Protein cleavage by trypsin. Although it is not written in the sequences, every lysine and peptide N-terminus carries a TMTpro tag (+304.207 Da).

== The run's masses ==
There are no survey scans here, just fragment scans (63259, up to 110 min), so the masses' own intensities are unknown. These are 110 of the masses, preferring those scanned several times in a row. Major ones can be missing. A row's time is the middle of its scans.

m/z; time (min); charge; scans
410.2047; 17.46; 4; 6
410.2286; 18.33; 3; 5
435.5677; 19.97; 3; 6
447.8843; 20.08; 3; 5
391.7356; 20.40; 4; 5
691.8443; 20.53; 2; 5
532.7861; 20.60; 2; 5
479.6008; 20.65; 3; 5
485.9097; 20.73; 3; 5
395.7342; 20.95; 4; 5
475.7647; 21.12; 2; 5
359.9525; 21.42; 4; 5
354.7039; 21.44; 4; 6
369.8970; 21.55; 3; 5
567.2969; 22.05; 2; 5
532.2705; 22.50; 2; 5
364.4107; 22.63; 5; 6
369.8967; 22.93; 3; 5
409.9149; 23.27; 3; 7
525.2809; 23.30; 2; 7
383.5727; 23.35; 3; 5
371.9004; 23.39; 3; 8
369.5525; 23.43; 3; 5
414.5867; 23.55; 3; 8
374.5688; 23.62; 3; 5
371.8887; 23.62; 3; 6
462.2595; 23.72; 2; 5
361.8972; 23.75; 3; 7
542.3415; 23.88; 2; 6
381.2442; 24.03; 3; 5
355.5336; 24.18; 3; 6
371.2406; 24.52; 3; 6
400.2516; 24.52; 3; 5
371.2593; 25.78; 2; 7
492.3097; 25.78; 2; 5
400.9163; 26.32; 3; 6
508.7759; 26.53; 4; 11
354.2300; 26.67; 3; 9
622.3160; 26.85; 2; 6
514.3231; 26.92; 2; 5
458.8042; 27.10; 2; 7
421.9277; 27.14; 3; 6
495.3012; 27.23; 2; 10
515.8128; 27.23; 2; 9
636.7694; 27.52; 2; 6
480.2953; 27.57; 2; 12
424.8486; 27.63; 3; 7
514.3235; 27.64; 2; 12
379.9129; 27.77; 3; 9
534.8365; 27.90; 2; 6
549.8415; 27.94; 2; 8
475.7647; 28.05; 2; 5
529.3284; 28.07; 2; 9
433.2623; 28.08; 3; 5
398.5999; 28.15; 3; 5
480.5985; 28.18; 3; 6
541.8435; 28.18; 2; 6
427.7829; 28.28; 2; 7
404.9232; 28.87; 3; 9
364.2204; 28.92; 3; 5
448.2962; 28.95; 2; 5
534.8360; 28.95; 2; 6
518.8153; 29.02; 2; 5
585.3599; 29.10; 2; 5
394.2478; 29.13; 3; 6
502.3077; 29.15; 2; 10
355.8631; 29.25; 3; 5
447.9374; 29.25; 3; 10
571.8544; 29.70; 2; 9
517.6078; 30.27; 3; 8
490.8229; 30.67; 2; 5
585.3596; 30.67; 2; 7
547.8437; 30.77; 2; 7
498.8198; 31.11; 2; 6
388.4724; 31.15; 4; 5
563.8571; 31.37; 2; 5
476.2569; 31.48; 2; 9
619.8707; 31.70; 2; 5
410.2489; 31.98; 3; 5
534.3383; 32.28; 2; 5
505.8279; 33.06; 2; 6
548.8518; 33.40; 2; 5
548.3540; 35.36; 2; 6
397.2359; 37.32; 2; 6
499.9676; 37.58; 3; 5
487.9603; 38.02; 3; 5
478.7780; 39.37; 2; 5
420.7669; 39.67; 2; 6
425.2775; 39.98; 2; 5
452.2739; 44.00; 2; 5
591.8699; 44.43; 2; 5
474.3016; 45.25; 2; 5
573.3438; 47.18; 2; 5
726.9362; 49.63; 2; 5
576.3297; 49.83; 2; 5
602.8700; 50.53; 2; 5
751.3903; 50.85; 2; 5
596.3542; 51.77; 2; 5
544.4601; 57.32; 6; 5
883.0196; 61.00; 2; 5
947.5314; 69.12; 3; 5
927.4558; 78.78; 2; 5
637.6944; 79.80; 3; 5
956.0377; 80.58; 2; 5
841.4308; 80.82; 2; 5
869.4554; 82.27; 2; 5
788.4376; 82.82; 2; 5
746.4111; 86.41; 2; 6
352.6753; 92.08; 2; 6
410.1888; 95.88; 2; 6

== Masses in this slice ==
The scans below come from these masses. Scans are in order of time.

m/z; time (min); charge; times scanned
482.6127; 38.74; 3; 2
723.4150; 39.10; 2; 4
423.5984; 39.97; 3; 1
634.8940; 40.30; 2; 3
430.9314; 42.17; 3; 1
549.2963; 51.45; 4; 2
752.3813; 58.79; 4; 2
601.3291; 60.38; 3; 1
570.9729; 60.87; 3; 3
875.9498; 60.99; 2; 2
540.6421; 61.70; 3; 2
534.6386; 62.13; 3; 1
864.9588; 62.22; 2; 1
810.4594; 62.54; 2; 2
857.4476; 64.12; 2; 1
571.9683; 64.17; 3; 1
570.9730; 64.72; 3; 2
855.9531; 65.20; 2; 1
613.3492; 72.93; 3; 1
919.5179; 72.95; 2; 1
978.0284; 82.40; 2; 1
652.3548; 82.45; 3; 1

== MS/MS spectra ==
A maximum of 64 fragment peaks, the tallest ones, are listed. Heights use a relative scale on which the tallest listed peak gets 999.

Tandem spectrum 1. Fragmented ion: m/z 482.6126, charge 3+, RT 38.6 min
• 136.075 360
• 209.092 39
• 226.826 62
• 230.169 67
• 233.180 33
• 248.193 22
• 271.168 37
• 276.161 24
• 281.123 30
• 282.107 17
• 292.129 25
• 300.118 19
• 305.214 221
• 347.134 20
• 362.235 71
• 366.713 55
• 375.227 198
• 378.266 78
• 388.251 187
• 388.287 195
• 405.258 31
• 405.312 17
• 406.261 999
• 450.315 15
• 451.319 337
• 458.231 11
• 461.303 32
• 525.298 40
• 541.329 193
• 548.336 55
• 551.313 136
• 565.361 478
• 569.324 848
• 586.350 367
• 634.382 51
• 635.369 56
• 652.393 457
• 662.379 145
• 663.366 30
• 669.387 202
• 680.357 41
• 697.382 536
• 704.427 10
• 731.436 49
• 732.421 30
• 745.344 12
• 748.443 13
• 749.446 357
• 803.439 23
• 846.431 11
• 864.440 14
Peak labels:
ion	m/z
y(1) +K	451.319
y(2) +N	565.361
y(3) +S	652.393
y(4) +P	749.446
y(4) 2+	375.227
b(1) +T	406.261
b(2) +Y	569.324
b(3) +Q	697.382
y(2)-NH3	548.336
y(3)-H2O	634.382
y(3)-NH3	635.369
y(4)-H2O	731.436
y(4)-NH3	732.421
y(4)-NH3 2+	366.713
b(2)-H2O	551.313
b(3)-NH3	680.357
b(5)-NH3	864.440
a(1)	378.266
a(2)	541.329
a(3)	669.387
internal YQ	292.129
imm. Y	136.075
whole tag	305.214
Interpretation: TYQPSNK
Conf.: very high, 99%

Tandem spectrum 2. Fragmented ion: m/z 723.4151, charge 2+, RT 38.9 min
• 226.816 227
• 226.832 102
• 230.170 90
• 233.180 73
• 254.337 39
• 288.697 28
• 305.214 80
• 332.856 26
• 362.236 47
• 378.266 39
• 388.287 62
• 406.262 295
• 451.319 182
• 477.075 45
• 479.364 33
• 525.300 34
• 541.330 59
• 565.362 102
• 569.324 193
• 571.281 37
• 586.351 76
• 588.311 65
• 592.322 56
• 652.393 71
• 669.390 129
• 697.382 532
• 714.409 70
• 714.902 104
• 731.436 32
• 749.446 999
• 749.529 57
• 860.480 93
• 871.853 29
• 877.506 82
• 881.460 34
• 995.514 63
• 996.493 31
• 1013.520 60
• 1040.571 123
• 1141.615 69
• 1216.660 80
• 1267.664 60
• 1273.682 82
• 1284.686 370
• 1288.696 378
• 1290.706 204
The same neutral mass as scan 1, in a different charge state and at about the same time. Recurring here: scan 1's b(1), b(2), b(3), y(1), y(2), y(3) and y(4).
Peak labels:
ion	m/z
y(1) +K	451.319
y(2) +N	565.362
y(3) +S	652.393
y(4) +P	749.446
y(5) +Q	877.506
y(6) +Y	1040.571
b(1) +T	406.262
b(2) +Y	569.324
b(3) +Q	697.382
b(5) +PS	881.460
b(6) +N	995.514
y(4)-H2O	731.436
y(5)-NH3	860.480
a(1)	378.266
a(2)	541.330
a(3)	669.390
prec-H2O 2+	714.409
prec-NH3 2+	714.902
whole tag	305.214
Interpretation: TYQPSNK
Conf.: very high, 99%

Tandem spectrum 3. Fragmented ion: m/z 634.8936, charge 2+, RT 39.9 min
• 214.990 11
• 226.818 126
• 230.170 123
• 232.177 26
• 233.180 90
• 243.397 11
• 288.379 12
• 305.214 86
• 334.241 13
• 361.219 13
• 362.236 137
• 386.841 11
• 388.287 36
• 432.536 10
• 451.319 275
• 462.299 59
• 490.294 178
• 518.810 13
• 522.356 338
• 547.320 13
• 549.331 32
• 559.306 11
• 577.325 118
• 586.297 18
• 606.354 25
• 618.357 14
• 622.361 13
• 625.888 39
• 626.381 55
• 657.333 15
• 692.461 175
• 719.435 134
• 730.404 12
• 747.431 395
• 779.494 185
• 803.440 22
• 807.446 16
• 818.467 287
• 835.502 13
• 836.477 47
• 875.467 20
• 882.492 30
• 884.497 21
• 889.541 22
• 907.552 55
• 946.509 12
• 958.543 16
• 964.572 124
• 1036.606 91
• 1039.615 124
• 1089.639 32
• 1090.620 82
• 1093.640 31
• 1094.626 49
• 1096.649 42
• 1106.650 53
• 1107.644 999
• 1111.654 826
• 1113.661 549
Peak labels:
ion	m/z
y(1) +K	451.319
y(2) +A	522.356
y(4) +GI	692.461
y(5) +S	779.494
y(6) +Q	907.552
b(1) +G	362.236
b(2) +Q	490.294
b(3) +S	577.325
b(5) +GI	747.431
b(6) +A	818.467
y(6)-H2O	889.541
b(5)-NH3	730.404
a(1)	334.241
a(2)	462.299
a(3)	549.331
a(5)	719.435
prec-H2O 2+	625.888
prec-NH3 2+	626.381
whole tag	305.214
Interpretation: GQSGIAK
Conf.: very high, 98%

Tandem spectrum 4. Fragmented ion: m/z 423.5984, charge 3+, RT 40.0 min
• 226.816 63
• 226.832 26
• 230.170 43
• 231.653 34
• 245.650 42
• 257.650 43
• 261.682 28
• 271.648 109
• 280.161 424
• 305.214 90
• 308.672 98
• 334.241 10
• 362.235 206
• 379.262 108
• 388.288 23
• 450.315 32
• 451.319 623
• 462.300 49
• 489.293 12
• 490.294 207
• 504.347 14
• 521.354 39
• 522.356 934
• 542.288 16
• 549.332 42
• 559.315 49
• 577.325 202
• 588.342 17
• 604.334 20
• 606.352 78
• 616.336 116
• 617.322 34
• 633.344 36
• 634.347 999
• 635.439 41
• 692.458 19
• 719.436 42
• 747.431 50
Same neutral mass as scan 3, at another charge and at about the same time. Shared peaks include that scan's b(1), b(2), b(3), b(5), y(1), y(2) and y(4).
Peak labels:
ion	m/z
y(1) +K	451.319
y(2) +A	522.356
y(2) 2+	261.682
y(3) +I	635.439
y(4) +G	692.458
b(1) +G	362.235
b(2) +Q	490.294
b(3) +S	577.325
b(4) +G	634.347
b(5) +I	747.431
y(2)-H2O	504.347
b(3)-H2O	559.315
b(4)-H2O	616.336
b(4)-NH3	617.322
a(1)	334.241
a(2)	462.300
a(3)	549.332
a(4)	606.352
a(5)	719.436
whole tag	305.214
Interpretation: GQSGIAK
Conf.: very high, 99%

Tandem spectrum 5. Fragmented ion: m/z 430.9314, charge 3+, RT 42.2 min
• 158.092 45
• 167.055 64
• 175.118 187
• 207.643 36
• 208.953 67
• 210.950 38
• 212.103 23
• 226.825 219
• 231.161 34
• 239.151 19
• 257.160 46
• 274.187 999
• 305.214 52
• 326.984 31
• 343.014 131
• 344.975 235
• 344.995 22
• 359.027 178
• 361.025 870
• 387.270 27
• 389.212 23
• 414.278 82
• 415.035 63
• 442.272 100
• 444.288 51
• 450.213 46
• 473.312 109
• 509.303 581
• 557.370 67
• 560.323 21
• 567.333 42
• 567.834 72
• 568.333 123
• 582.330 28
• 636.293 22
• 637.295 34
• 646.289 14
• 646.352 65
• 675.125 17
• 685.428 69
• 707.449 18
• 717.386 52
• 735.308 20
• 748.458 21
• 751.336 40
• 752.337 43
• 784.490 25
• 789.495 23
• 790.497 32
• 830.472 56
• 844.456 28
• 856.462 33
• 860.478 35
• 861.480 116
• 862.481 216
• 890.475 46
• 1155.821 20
Peak labels:
ion	m/z
y(1) +R	175.118
y(2) +V	274.187
y(3) +D	389.212
y(6) +GVT	646.352
y(7) +A	717.386
y(8) +I	830.472
b(1) 2+ +R	231.161
b(7) 2+	509.303
y(1)-NH3	158.092
y(2)-NH3	257.160
b(2)-NH3	557.370
b(4)-NH3	685.428
b(5)-NH3	784.490
whole tag	305.214
Interpretation: RIAGVTDVR
Conf.: high, 95%

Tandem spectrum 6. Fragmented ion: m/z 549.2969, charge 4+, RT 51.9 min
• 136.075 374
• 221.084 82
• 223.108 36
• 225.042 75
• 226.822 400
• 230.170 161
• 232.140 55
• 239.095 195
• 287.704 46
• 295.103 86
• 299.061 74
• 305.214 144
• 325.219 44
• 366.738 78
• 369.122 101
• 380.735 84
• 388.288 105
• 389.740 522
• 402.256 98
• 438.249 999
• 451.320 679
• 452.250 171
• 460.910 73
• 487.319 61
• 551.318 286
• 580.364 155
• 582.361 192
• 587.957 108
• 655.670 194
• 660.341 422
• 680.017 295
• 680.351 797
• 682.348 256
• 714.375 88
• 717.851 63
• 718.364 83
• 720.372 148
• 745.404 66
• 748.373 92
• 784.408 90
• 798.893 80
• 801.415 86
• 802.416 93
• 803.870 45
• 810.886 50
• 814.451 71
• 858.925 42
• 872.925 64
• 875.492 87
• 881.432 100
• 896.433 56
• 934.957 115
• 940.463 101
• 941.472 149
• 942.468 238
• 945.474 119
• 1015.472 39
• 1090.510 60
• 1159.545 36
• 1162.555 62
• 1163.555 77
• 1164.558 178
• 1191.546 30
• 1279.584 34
Peak labels:
ion	m/z
y(1) +K	451.320
y(2) +M	582.361
y(4) +MT	814.451
y(8) 2+	660.341
y(9) 2+ +N[+0.9840]	717.851
y(11) 2+ +GE	810.886
b(2) 2+ +IR	287.704
b(4) 2+ +GE	380.735
b(5) +N[+0.9840]	875.492
b(5) 2+	438.249
b(9) 3+	460.910
b(9)-NH3 2+	682.348
imm. Y	136.075
whole tag	305.214
Interpretation: IRGEN[+0.9840]GRYEMTMK
Conf.: high, 95%

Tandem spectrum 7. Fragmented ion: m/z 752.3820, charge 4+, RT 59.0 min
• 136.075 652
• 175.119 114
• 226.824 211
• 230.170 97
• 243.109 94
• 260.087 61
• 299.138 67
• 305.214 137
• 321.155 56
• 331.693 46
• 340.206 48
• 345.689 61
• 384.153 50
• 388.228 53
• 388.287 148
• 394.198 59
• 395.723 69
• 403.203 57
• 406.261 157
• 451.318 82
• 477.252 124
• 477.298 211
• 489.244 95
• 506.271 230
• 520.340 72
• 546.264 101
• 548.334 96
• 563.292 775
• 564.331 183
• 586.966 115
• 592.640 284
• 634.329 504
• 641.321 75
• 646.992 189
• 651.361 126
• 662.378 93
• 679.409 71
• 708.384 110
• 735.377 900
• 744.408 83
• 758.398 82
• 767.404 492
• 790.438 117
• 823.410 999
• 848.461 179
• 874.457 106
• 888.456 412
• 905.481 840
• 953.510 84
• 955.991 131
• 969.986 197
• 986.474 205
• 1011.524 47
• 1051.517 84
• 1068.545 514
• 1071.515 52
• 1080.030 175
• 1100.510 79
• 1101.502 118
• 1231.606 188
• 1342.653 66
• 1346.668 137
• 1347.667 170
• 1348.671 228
Peak labels:
ion	m/z
y(1) +R	175.119
y(4) +PAY	506.271
y(5) +G	563.292
y(6) +A	634.329
y(7) +T	735.377
y(8) +I	848.461
y(9) +G	905.481
y(10) +Y	1068.545
y(11) +Y	1231.606
y(14) 2+ +KNQ	953.510
b(1) +T	406.261
b(2) +A	477.298
b(3) +S	564.331
b(4) +S	651.361
b(5) +G	708.384
b(6) +D	823.410
b(7) +Y	986.474
b(8) +N[+0.9840]	1101.502
b(9) 2+ +K	767.404
b(11) 2+ +NQ	888.456
b(12) 2+ +Y	969.986
b(13) 2+ +Y	1051.517
b(14) 2+ +G	1080.030
y(2)-NH3	321.155
y(4)-NH3	489.244
y(5)-NH3	546.264
b(9)-H2O 2+	758.398
b(14)-NH3 2+	1071.515
internal NQ	243.109
internal SGD	260.087
internal YYG	384.153
internal N[+0.9840]K-CO	520.340
internal N[+0.9840]K	548.334
internal N[+0.9840]KN	662.378
internal N[+0.9840]KNQ	790.438
imm. Y	136.075
whole tag	305.214
Interpretation: TASSGDYN[+0.9840]KNQYYGITAGPAYR
Conf.: very high, 98%

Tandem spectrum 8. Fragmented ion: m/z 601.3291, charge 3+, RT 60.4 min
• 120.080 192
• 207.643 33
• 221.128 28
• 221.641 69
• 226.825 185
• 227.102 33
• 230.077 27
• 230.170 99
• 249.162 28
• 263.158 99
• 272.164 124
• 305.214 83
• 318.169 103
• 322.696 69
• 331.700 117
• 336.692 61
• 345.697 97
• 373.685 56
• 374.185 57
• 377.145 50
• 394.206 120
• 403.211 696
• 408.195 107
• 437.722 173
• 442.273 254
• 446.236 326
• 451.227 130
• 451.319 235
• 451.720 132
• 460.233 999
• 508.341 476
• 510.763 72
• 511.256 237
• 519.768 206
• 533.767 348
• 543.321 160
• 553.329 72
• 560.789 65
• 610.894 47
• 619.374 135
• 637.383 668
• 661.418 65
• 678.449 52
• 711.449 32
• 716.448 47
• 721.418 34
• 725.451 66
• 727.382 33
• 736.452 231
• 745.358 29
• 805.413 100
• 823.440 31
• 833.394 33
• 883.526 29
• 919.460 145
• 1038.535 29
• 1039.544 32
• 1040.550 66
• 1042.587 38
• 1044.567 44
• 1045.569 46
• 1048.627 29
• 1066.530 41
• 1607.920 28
Peak labels:
ion	m/z
y(1) +K	451.319
y(2) +G	508.341
y(3) +E	637.383
y(4) +V	736.452
y(5) +F	883.526
b(1) +H	442.273
b(1) 2+	221.641
b(2) +T	543.321
b(2) 2+	272.164
b(3) 2+ +F	345.697
b(4) +D	805.413
b(4) 2+	403.211
b(5) +N	919.460
b(5) 2+	460.233
b(6) +F	1066.530
b(6) 2+	533.767
y(3)-H2O	619.374
b(2)-H2O 2+	263.158
b(3)-H2O 2+	336.692
b(4)-H2O 2+	394.206
b(5)-H2O 2+	451.227
b(5)-NH3 2+	451.720
a(6)	1038.535
internal DN	230.077
internal FDN	377.145
imm. F	120.080
whole tag	305.214
a(6) isotope	1039.544
Interpretation: HTFDNFVEGK
Conf.: very high, 99%

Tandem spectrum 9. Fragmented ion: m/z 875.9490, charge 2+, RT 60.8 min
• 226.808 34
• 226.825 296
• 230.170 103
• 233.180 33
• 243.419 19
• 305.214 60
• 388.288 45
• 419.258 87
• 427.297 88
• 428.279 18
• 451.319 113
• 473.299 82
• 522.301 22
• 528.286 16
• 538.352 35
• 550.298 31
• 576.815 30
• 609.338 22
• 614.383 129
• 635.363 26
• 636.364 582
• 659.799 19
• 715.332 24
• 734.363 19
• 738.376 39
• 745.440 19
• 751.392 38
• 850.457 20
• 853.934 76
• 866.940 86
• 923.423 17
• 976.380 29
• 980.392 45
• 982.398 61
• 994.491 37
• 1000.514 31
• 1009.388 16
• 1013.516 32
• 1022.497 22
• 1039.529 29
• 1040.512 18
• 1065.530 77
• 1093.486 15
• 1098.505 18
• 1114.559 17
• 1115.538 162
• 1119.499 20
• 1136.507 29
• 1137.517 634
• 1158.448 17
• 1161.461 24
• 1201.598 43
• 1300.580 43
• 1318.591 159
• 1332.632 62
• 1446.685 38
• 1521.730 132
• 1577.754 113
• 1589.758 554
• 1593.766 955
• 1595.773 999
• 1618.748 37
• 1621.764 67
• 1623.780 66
Peak labels:
ion	m/z
y(1) +K	451.319
y(2) +Y	614.383
y(3) +D[+21.9819]	751.392
y(4) +V	850.457
y(5) +Y	1013.516
y(6) +T	1114.559
y(7) +S	1201.598
y(8) +M	1332.632
b(1) +N	419.258
b(2) +M	550.298
b(4) +ST	738.376
b(6) +YV	1000.514
b(7) +D[+21.9819]	1137.517
b(8) +Y	1300.580
y(3)-NH3	734.363
b(7)-H2O	1119.499
a(2)	522.301
a(3)	609.338
prec-H2O 2+	866.940
whole tag	305.214
Interpretation: NMSTYVDYK plus a sodium ion in place of a proton (+21.982 Da), site not determined
Conf.: high, 90%

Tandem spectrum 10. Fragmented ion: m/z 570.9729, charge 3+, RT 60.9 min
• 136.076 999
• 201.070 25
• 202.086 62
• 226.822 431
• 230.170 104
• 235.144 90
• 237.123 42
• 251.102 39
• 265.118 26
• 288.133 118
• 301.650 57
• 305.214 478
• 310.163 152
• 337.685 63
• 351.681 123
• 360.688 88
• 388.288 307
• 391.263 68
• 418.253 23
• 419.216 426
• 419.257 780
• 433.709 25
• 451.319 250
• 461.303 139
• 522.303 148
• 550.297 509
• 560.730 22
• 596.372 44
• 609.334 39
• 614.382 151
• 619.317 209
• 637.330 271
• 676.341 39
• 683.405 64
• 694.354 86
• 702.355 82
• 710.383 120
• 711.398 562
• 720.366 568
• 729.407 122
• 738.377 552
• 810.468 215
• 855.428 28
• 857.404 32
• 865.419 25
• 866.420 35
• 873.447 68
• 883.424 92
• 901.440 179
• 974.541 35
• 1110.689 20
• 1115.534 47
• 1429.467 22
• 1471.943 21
Peak labels: none
Interpretation: unidentified

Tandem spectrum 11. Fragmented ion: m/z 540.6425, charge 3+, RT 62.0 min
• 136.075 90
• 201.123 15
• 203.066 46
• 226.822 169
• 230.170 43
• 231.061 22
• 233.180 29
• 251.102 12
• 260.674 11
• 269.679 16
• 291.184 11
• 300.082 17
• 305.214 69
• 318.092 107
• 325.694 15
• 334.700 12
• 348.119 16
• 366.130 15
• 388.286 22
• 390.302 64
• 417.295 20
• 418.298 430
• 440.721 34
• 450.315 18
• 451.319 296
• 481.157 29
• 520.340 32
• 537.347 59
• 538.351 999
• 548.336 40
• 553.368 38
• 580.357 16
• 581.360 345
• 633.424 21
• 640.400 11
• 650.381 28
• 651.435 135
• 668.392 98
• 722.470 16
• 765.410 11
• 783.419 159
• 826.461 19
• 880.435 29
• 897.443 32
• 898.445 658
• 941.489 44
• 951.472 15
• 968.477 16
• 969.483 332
Peak labels:
ion	m/z
y(1) +K	451.319
y(2) +S	538.351
y(2) 2+	269.679
y(3) +L	651.435
y(4) +A	722.470
b(1) +L	418.298
b(2) +Y	581.360
b(3) +S	668.392
b(4) +D	783.419
b(5) +D	898.445
b(6) +A	969.483
y(2)-H2O	520.340
y(2)-H2O 2+	260.674
y(3)-H2O	633.424
b(3)-H2O	650.381
b(4)-H2O	765.410
b(5)-H2O	880.435
b(6)-H2O	951.472
a(1)	390.302
a(2)	553.368
a(3)	640.400
a(6)	941.489
internal LS	201.123
internal SD	203.066
internal DD	231.061
internal YS	251.102
internal SDD-H2O	300.082
internal SDD	318.092
internal YSD-H2O	348.119
internal YSD	366.130
internal YSDD	481.157
imm. Y	136.075
whole tag	305.214
Interpretation: LYSDDALSK
Conf.: very high, 99%

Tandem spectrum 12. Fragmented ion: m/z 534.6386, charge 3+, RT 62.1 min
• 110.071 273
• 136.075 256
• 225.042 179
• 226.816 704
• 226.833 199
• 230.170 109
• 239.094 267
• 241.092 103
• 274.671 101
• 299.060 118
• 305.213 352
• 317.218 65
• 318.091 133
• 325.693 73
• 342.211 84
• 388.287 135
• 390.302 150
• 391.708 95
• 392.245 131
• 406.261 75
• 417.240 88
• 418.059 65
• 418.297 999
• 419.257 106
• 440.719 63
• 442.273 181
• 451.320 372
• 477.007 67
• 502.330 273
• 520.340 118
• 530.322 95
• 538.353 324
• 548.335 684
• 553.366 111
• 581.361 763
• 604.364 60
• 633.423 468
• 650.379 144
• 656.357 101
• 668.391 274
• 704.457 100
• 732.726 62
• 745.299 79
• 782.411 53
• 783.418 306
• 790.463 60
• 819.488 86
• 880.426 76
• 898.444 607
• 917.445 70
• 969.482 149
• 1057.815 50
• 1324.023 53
Compared with scan 11, the neutral mass is about 18.01 Da lighter. Recurring here: that scan's b(1), b(2), b(3), b(4), b(5), b(6) and y(1). Moved by the same mass: scan 11's y(2) to 520.340, y(3) to 633.423, y(4) to 704.457.
Peak labels:
ion	m/z
y(1) +K	451.320
y(2) +S[-18.0106]	520.340
y(3) +L	633.423
y(3) 2+	317.218
y(4) +A	704.457
y(5) +D	819.488
b(1) +L	418.297
b(2) +Y	581.361
b(3) +S	668.391
b(4) +D	783.418
b(5) +D	898.444
b(6) +A	969.482
y(2)-H2O	502.330
b(3)-H2O	650.379
a(1)	390.302
a(2)	553.366
internal SDD	318.091
imm. Y	136.075
whole tag	305.213
Interpretation: LYSDDALS[-18.0106]K
Conf.: moderate, 80%
Also possible: none of these (very low, 20%)

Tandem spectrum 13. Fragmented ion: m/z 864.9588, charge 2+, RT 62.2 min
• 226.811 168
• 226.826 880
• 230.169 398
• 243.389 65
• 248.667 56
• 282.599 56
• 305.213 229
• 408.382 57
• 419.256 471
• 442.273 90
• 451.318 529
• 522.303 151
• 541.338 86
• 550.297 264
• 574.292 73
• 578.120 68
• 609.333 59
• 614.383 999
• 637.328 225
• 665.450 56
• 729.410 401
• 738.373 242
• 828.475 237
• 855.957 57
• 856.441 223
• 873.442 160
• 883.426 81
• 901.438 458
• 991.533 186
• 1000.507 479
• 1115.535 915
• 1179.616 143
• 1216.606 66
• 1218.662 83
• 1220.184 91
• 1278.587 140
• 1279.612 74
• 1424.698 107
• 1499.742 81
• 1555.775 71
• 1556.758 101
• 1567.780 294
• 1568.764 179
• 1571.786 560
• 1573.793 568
Compared with scan 9, the neutral mass is about 21.98 Da lighter. Shared peaks include that scan's b(1), b(2), b(4), b(6), y(1) and y(2). Shifted by that mass: scan 9's b(7) to 1115.535, b(8) to 1278.587, y(3) to 729.410, y(4) to 828.475, y(5) to 991.533.
Peak labels:
ion	m/z
y(1) +K	451.318
y(2) +Y	614.383
y(3) +D	729.410
y(4) +V	828.475
y(5) +Y	991.533
y(7) +ST	1179.616
b(1) +N	419.256
b(2) +M	550.297
b(3) +S	637.328
b(4) +T	738.373
b(5) +Y	901.438
b(6) +V	1000.507
b(7) +D	1115.535
b(8) +Y	1278.587
b(5)-H2O	883.426
a(2)	522.303
a(3)	609.333
a(5)	873.442
prec-H2O 2+	855.957
prec-NH3 2+	856.441
whole tag	305.213
Interpretation: NMSTYVDYK
Conf.: very high, 99%

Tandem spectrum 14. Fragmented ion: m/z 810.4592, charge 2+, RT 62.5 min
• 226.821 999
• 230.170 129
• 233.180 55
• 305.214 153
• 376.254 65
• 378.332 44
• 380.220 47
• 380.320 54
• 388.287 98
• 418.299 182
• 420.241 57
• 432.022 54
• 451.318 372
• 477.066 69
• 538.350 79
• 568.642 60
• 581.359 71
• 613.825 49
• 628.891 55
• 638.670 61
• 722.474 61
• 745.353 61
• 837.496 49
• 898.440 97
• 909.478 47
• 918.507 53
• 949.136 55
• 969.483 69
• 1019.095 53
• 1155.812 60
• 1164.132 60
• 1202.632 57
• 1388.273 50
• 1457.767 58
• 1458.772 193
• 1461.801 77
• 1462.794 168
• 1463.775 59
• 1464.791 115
Same neutral mass as scan 11, at another charge. Recurring here: scan 11's b(1), b(2), b(5), b(6), y(1), y(2) and y(4).
Peak labels:
ion	m/z
y(1) +K	451.318
y(2) +S	538.350
y(4) +AL	722.474
y(5) +D	837.496
b(1) +L	418.299
b(2) +Y	581.359
b(5) +SDD	898.440
b(6) +A	969.483
whole tag	305.214
Interpretation: LYSDDALSK
Conf.: very high, 99%

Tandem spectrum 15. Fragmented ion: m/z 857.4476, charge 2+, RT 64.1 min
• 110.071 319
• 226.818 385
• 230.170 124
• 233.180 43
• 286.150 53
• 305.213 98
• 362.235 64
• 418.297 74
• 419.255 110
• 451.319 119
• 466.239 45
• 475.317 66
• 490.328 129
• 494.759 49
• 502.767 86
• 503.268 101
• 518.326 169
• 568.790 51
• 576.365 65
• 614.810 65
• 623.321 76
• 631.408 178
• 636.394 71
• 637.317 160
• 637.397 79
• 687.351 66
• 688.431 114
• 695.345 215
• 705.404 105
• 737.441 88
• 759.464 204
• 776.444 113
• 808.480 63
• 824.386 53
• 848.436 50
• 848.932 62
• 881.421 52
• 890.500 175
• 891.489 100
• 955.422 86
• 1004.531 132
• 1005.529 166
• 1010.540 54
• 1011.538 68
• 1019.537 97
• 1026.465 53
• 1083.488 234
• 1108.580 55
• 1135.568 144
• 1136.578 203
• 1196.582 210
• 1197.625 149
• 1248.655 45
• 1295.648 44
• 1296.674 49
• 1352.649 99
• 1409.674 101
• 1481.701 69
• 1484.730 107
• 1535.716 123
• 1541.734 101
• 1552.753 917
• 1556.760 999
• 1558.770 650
Peak labels:
ion	m/z
y(3) +YQR	466.239
y(5) +TQ	695.345
y(6) +E	824.386
y(7) +M	955.422
y(8) +A	1026.465
y(9) +G	1083.488
y(10) +L	1196.582
y(11) +V	1295.648
y(12) +G	1352.649
b(1) +G	362.235
b(2) +G	419.255
b(3) +V	518.326
b(4) +L	631.408
b(5) +G	688.431
b(6) +A	759.464
b(7) +M	890.500
b(8) +E	1019.537
b(10) +TQ	1248.655
y(2)-NH3	286.150
a(3)	490.328
prec-H2O 2+	848.436
prec-NH3 2+	848.932
whole tag	305.213
Interpretation: GGVLGAMETQYQR
Conf.: very high, 99%

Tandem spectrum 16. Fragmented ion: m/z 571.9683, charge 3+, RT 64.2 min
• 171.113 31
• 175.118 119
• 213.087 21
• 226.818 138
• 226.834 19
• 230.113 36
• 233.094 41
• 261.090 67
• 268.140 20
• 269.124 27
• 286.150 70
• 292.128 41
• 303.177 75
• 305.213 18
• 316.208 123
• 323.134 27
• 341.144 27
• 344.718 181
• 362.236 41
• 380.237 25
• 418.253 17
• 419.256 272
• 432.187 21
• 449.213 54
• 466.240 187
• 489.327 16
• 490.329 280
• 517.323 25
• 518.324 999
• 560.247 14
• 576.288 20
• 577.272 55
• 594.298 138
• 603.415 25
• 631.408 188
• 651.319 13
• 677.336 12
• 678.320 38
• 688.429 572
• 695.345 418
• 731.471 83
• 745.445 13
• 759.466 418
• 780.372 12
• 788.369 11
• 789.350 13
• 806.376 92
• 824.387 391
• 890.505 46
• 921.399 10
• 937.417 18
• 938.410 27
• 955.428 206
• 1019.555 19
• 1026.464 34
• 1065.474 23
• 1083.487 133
The same neutral mass as scan 15, in a different charge state and at about the same time. Shared peaks include that scan's b(7), b(8), y(3), y(5), y(6), y(7), y(8) and y(9).
Peak labels:
ion	m/z
y(1) +R	175.118
y(2) +Q	303.177
y(3) +Y	466.240
y(4) +Q	594.298
y(5) +T	695.345
y(6) +E	824.387
y(7) +M	955.428
y(8) +A	1026.464
y(9) +G	1083.487
b(1) +G	362.236
b(2) +G	419.256
b(3) +V	518.324
b(4) +L	631.408
b(5) +G	688.429
b(6) +A	759.466
b(7) +M	890.505
b(8) +E	1019.555
y(2)-NH3	286.150
y(3)-NH3	449.213
y(4)-H2O	576.288
y(4)-NH3	577.272
y(5)-H2O	677.336
y(5)-NH3	678.320
y(6)-H2O	806.376
y(7)-H2O	937.417
y(7)-NH3	938.410
y(9)-H2O	1065.474
a(3)	490.329
a(4)	603.415
a(6)	731.471
internal LG	171.113
internal TQ	230.113
internal ME-CO	233.094
internal ME	261.090
internal QY	292.128
whole tag	305.213
Interpretation: GGVLGAMETQYQR
Conf.: very high, 99%

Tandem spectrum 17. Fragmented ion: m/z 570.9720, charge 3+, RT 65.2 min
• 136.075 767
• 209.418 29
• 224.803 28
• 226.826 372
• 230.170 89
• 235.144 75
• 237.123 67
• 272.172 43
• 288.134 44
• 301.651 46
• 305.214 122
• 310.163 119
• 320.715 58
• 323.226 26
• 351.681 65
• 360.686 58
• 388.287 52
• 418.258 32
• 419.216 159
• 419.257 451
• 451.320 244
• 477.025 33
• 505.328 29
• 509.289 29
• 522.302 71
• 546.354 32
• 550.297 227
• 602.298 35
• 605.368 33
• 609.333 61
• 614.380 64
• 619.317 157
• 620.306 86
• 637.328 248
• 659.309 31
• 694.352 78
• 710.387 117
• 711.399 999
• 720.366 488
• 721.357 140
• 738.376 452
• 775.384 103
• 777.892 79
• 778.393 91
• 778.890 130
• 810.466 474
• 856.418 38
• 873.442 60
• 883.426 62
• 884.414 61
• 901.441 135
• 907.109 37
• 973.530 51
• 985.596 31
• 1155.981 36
Compared with scan 13, the neutral mass is about 18.01 Da lighter. Shared peaks include that scan's b(1), b(2), b(3), b(4), b(5), y(1) and y(2). Shifted by that mass: that scan's y(3) to 711.399, y(4) to 810.466, y(5) to 973.530.
Peak labels:
ion	m/z
y(1) +K	451.320
y(2) +Y	614.380
y(3) +D[-18.0106]	711.399
y(4) +V	810.466
y(5) +Y	973.530
b(1) +N	419.257
b(2) +M	550.297
b(3) +S	637.328
b(4) +T	738.376
b(5) +Y	901.441
b(3)-H2O	619.317
b(3)-NH3	620.306
b(4)-H2O	720.366
b(4)-NH3	721.357
b(5)-H2O	883.426
b(5)-NH3	884.414
a(2)	522.302
a(3)	609.333
a(5)	873.442
imm. Y	136.075
whole tag	305.214
Interpretation: NMSTYVD[-18.0106]YK
Conf.: high, 90%

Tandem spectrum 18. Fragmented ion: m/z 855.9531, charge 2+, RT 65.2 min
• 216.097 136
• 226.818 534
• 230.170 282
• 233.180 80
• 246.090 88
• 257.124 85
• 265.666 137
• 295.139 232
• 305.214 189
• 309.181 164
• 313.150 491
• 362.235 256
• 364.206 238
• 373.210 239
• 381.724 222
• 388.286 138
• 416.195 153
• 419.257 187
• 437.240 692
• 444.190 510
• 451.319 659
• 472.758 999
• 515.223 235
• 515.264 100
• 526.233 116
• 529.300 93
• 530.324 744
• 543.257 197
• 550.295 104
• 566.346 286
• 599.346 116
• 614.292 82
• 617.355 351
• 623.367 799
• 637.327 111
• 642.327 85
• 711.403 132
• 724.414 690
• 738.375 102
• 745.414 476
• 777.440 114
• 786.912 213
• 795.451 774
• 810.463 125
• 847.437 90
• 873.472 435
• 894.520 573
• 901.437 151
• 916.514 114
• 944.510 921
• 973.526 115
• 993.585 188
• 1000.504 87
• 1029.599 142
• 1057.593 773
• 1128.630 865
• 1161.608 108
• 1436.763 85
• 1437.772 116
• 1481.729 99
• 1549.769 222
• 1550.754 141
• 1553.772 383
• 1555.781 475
Peak labels:
ion	m/z
y(1) +K	451.319
y(3) +D[-18.0106]Y	711.403
y(4) +V	810.463
y(5) +Y	973.526
y(7) +ST	1161.608
b(1) +N	419.257
b(2) +M	550.295
b(3) +S	637.327
b(4) +T	738.375
b(5) +Y	901.437
b(6) +V	1000.504
prec-NH3 2+	847.437
whole tag	305.214
Interpretation: NMSTYVD[-18.0106]YK
Conf.: low, 40%
Also possible: none of these (low, 60%)

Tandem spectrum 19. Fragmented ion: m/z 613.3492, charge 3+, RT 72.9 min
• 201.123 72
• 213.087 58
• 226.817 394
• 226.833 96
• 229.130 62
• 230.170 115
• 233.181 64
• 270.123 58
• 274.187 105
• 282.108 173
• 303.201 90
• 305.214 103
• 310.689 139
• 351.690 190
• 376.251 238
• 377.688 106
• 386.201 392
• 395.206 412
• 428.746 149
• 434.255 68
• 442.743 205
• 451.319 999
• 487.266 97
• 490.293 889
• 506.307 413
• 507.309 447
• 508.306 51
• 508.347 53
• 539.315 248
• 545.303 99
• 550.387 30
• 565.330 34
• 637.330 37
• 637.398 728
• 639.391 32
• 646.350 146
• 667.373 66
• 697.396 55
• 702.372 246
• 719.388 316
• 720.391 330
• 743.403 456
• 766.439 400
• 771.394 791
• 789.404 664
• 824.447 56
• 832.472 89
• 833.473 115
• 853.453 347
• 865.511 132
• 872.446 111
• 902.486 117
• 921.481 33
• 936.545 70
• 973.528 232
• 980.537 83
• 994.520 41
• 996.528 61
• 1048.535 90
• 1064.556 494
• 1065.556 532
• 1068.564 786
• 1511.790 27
Peak labels:
ion	m/z
y(1) +K	451.319
y(2) +W	637.398
y(3) +E	766.439
y(4) +V	865.511
y(5) +A	936.545
b(1) +A	376.251
b(2) +N	490.293
b(4) +PD	702.372
b(5) +S	789.404
b(6) +L	902.486
b(7) +A	973.528
y(2)-NH3 2+	310.689
b(5)-H2O	771.394
whole tag	305.214
Interpretation: ANPDSLAVEWK
Conf.: very high, 99%

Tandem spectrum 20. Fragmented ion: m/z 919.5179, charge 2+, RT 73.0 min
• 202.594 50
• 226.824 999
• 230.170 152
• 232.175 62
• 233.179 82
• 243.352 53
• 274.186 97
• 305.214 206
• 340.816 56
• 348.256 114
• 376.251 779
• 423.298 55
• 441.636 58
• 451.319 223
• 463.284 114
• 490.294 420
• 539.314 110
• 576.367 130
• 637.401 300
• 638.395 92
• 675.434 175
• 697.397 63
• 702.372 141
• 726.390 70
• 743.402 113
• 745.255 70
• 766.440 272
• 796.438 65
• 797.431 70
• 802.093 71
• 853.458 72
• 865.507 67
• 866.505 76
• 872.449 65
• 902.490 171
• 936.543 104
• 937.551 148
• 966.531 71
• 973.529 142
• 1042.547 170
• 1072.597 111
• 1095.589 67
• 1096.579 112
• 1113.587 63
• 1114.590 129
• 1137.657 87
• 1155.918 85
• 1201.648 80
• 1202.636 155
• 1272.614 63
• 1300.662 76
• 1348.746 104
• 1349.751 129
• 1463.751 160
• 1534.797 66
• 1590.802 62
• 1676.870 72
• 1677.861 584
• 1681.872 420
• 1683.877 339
The same neutral mass as scan 19, at another charge and at about the same time. Shared peaks include scan 19's b(4), b(6), b(7), y(1), y(2), y(3), y(4) and y(5).
Peak labels:
ion	m/z
y(1) +K	451.319
y(2) +W	637.401
y(3) +E	766.440
y(4) +V	865.507
y(5) +A	936.543
y(9)	1348.746
b(1) +A	376.251
b(2) +N	490.294
b(4) +PD	702.372
b(6) +SL	902.490
b(7) +A	973.529
b(8) +V	1072.597
b(9) +E	1201.648
a(1)	348.256
whole tag	305.214
y(9) isotope	1349.751
Interpretation: ANPDSLAVEWK
Conf.: very high, 99%

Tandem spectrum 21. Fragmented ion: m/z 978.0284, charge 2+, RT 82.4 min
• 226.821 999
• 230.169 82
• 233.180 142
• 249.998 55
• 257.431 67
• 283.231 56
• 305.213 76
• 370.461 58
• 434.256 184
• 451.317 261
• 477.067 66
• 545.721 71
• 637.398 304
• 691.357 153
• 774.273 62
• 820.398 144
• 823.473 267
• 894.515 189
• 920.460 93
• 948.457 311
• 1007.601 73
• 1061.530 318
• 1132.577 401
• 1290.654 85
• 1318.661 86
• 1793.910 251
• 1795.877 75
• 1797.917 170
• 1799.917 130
Peak labels:
ion	m/z
y(1) +K	451.317
y(2) +W	637.398
y(3) +W	823.473
y(4) +A	894.515
y(5) +L	1007.601
b(1) +E	434.256
b(4) +GAE	691.357
b(5) +E	820.398
b(7) +GA	948.457
b(8) +L	1061.530
b(9) +A	1132.577
b(10) +W	1318.661
a(7)	920.460
a(10)	1290.654
whole tag	305.213
Interpretation: EGAEEGALAWWK
Conf.: very high, 99%

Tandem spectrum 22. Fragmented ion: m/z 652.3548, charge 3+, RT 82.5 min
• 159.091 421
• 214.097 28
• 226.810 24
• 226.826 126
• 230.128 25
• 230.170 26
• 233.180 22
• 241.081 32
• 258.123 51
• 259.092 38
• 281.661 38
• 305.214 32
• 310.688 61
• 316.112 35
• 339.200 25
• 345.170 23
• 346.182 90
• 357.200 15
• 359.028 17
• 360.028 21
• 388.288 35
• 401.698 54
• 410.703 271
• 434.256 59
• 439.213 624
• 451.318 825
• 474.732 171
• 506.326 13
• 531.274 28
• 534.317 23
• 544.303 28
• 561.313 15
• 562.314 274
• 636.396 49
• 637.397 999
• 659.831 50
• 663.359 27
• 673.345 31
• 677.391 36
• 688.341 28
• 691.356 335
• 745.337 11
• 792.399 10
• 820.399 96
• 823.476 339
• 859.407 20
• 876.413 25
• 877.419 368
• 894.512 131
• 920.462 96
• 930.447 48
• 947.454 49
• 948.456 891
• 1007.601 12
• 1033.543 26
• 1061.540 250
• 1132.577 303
The same neutral mass as scan 21, at another charge and at about the same time. Recurring here: scan 21's b(7), b(8), b(9), y(1), y(2), y(3), y(4) and y(5).
Peak labels:
ion	m/z
y(1) +K	451.318
y(2) +W	637.397
y(3) +W	823.476
y(4) +A	894.512
y(5) +L	1007.601
b(1) +E	434.256
b(3) +GA	562.314
b(4) +E	691.356
b(5) +E	820.399
b(6) +G	877.419
b(7) +A	948.456
b(8) +L	1061.540
b(9) +A	1132.577
y(2)-NH3 2+	310.688
b(3)-H2O	544.303
b(4)-H2O	673.345
b(6)-H2O	859.407
b(7)-H2O	930.447
a(3)	534.317
a(4)	663.359
a(5)	792.399
a(7)	920.462
a(8)	1033.543
internal AW-CO	230.128
internal EE-H2O	241.081
internal AW	258.123
internal EE	259.092
internal EEG	316.112
imm. W	159.091
whole tag	305.214
Interpretation: EGAEEGALAWWK
Conf.: very high, 99%

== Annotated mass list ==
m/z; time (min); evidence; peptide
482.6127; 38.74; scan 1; TYQPSNK
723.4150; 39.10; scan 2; TYQPSNK
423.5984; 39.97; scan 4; GQSGIAK
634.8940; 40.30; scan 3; GQSGIAK
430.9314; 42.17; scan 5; RIAGVTDVR
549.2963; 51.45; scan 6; IRGEN[+0.9840]GRYEMTMK
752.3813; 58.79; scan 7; TASSGDYN[+0.9840]KNQYYGITAGPAYR
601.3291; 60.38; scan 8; HTFDNFVEGK
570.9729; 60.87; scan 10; unlabelled
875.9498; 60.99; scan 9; NMSTYVDYK, carrying a sodium ion in place of a proton (+21.982 Da) at an undetermined site
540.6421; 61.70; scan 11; LYSDDALSK
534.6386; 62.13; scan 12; LYSDDALS[-18.0106]K (uncertain)
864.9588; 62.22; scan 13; NMSTYVDYK
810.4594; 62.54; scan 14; LYSDDALSK
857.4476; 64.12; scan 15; GGVLGAMETQYQR
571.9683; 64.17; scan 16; GGVLGAMETQYQR
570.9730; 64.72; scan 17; NMSTYVD[-18.0106]YK
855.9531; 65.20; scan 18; NMSTYVD[-18.0106]YK (only a guess)
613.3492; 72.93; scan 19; ANPDSLAVEWK
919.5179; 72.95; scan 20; ANPDSLAVEWK
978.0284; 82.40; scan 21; EGAEEGALAWWK
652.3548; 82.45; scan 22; EGAEEGALAWWK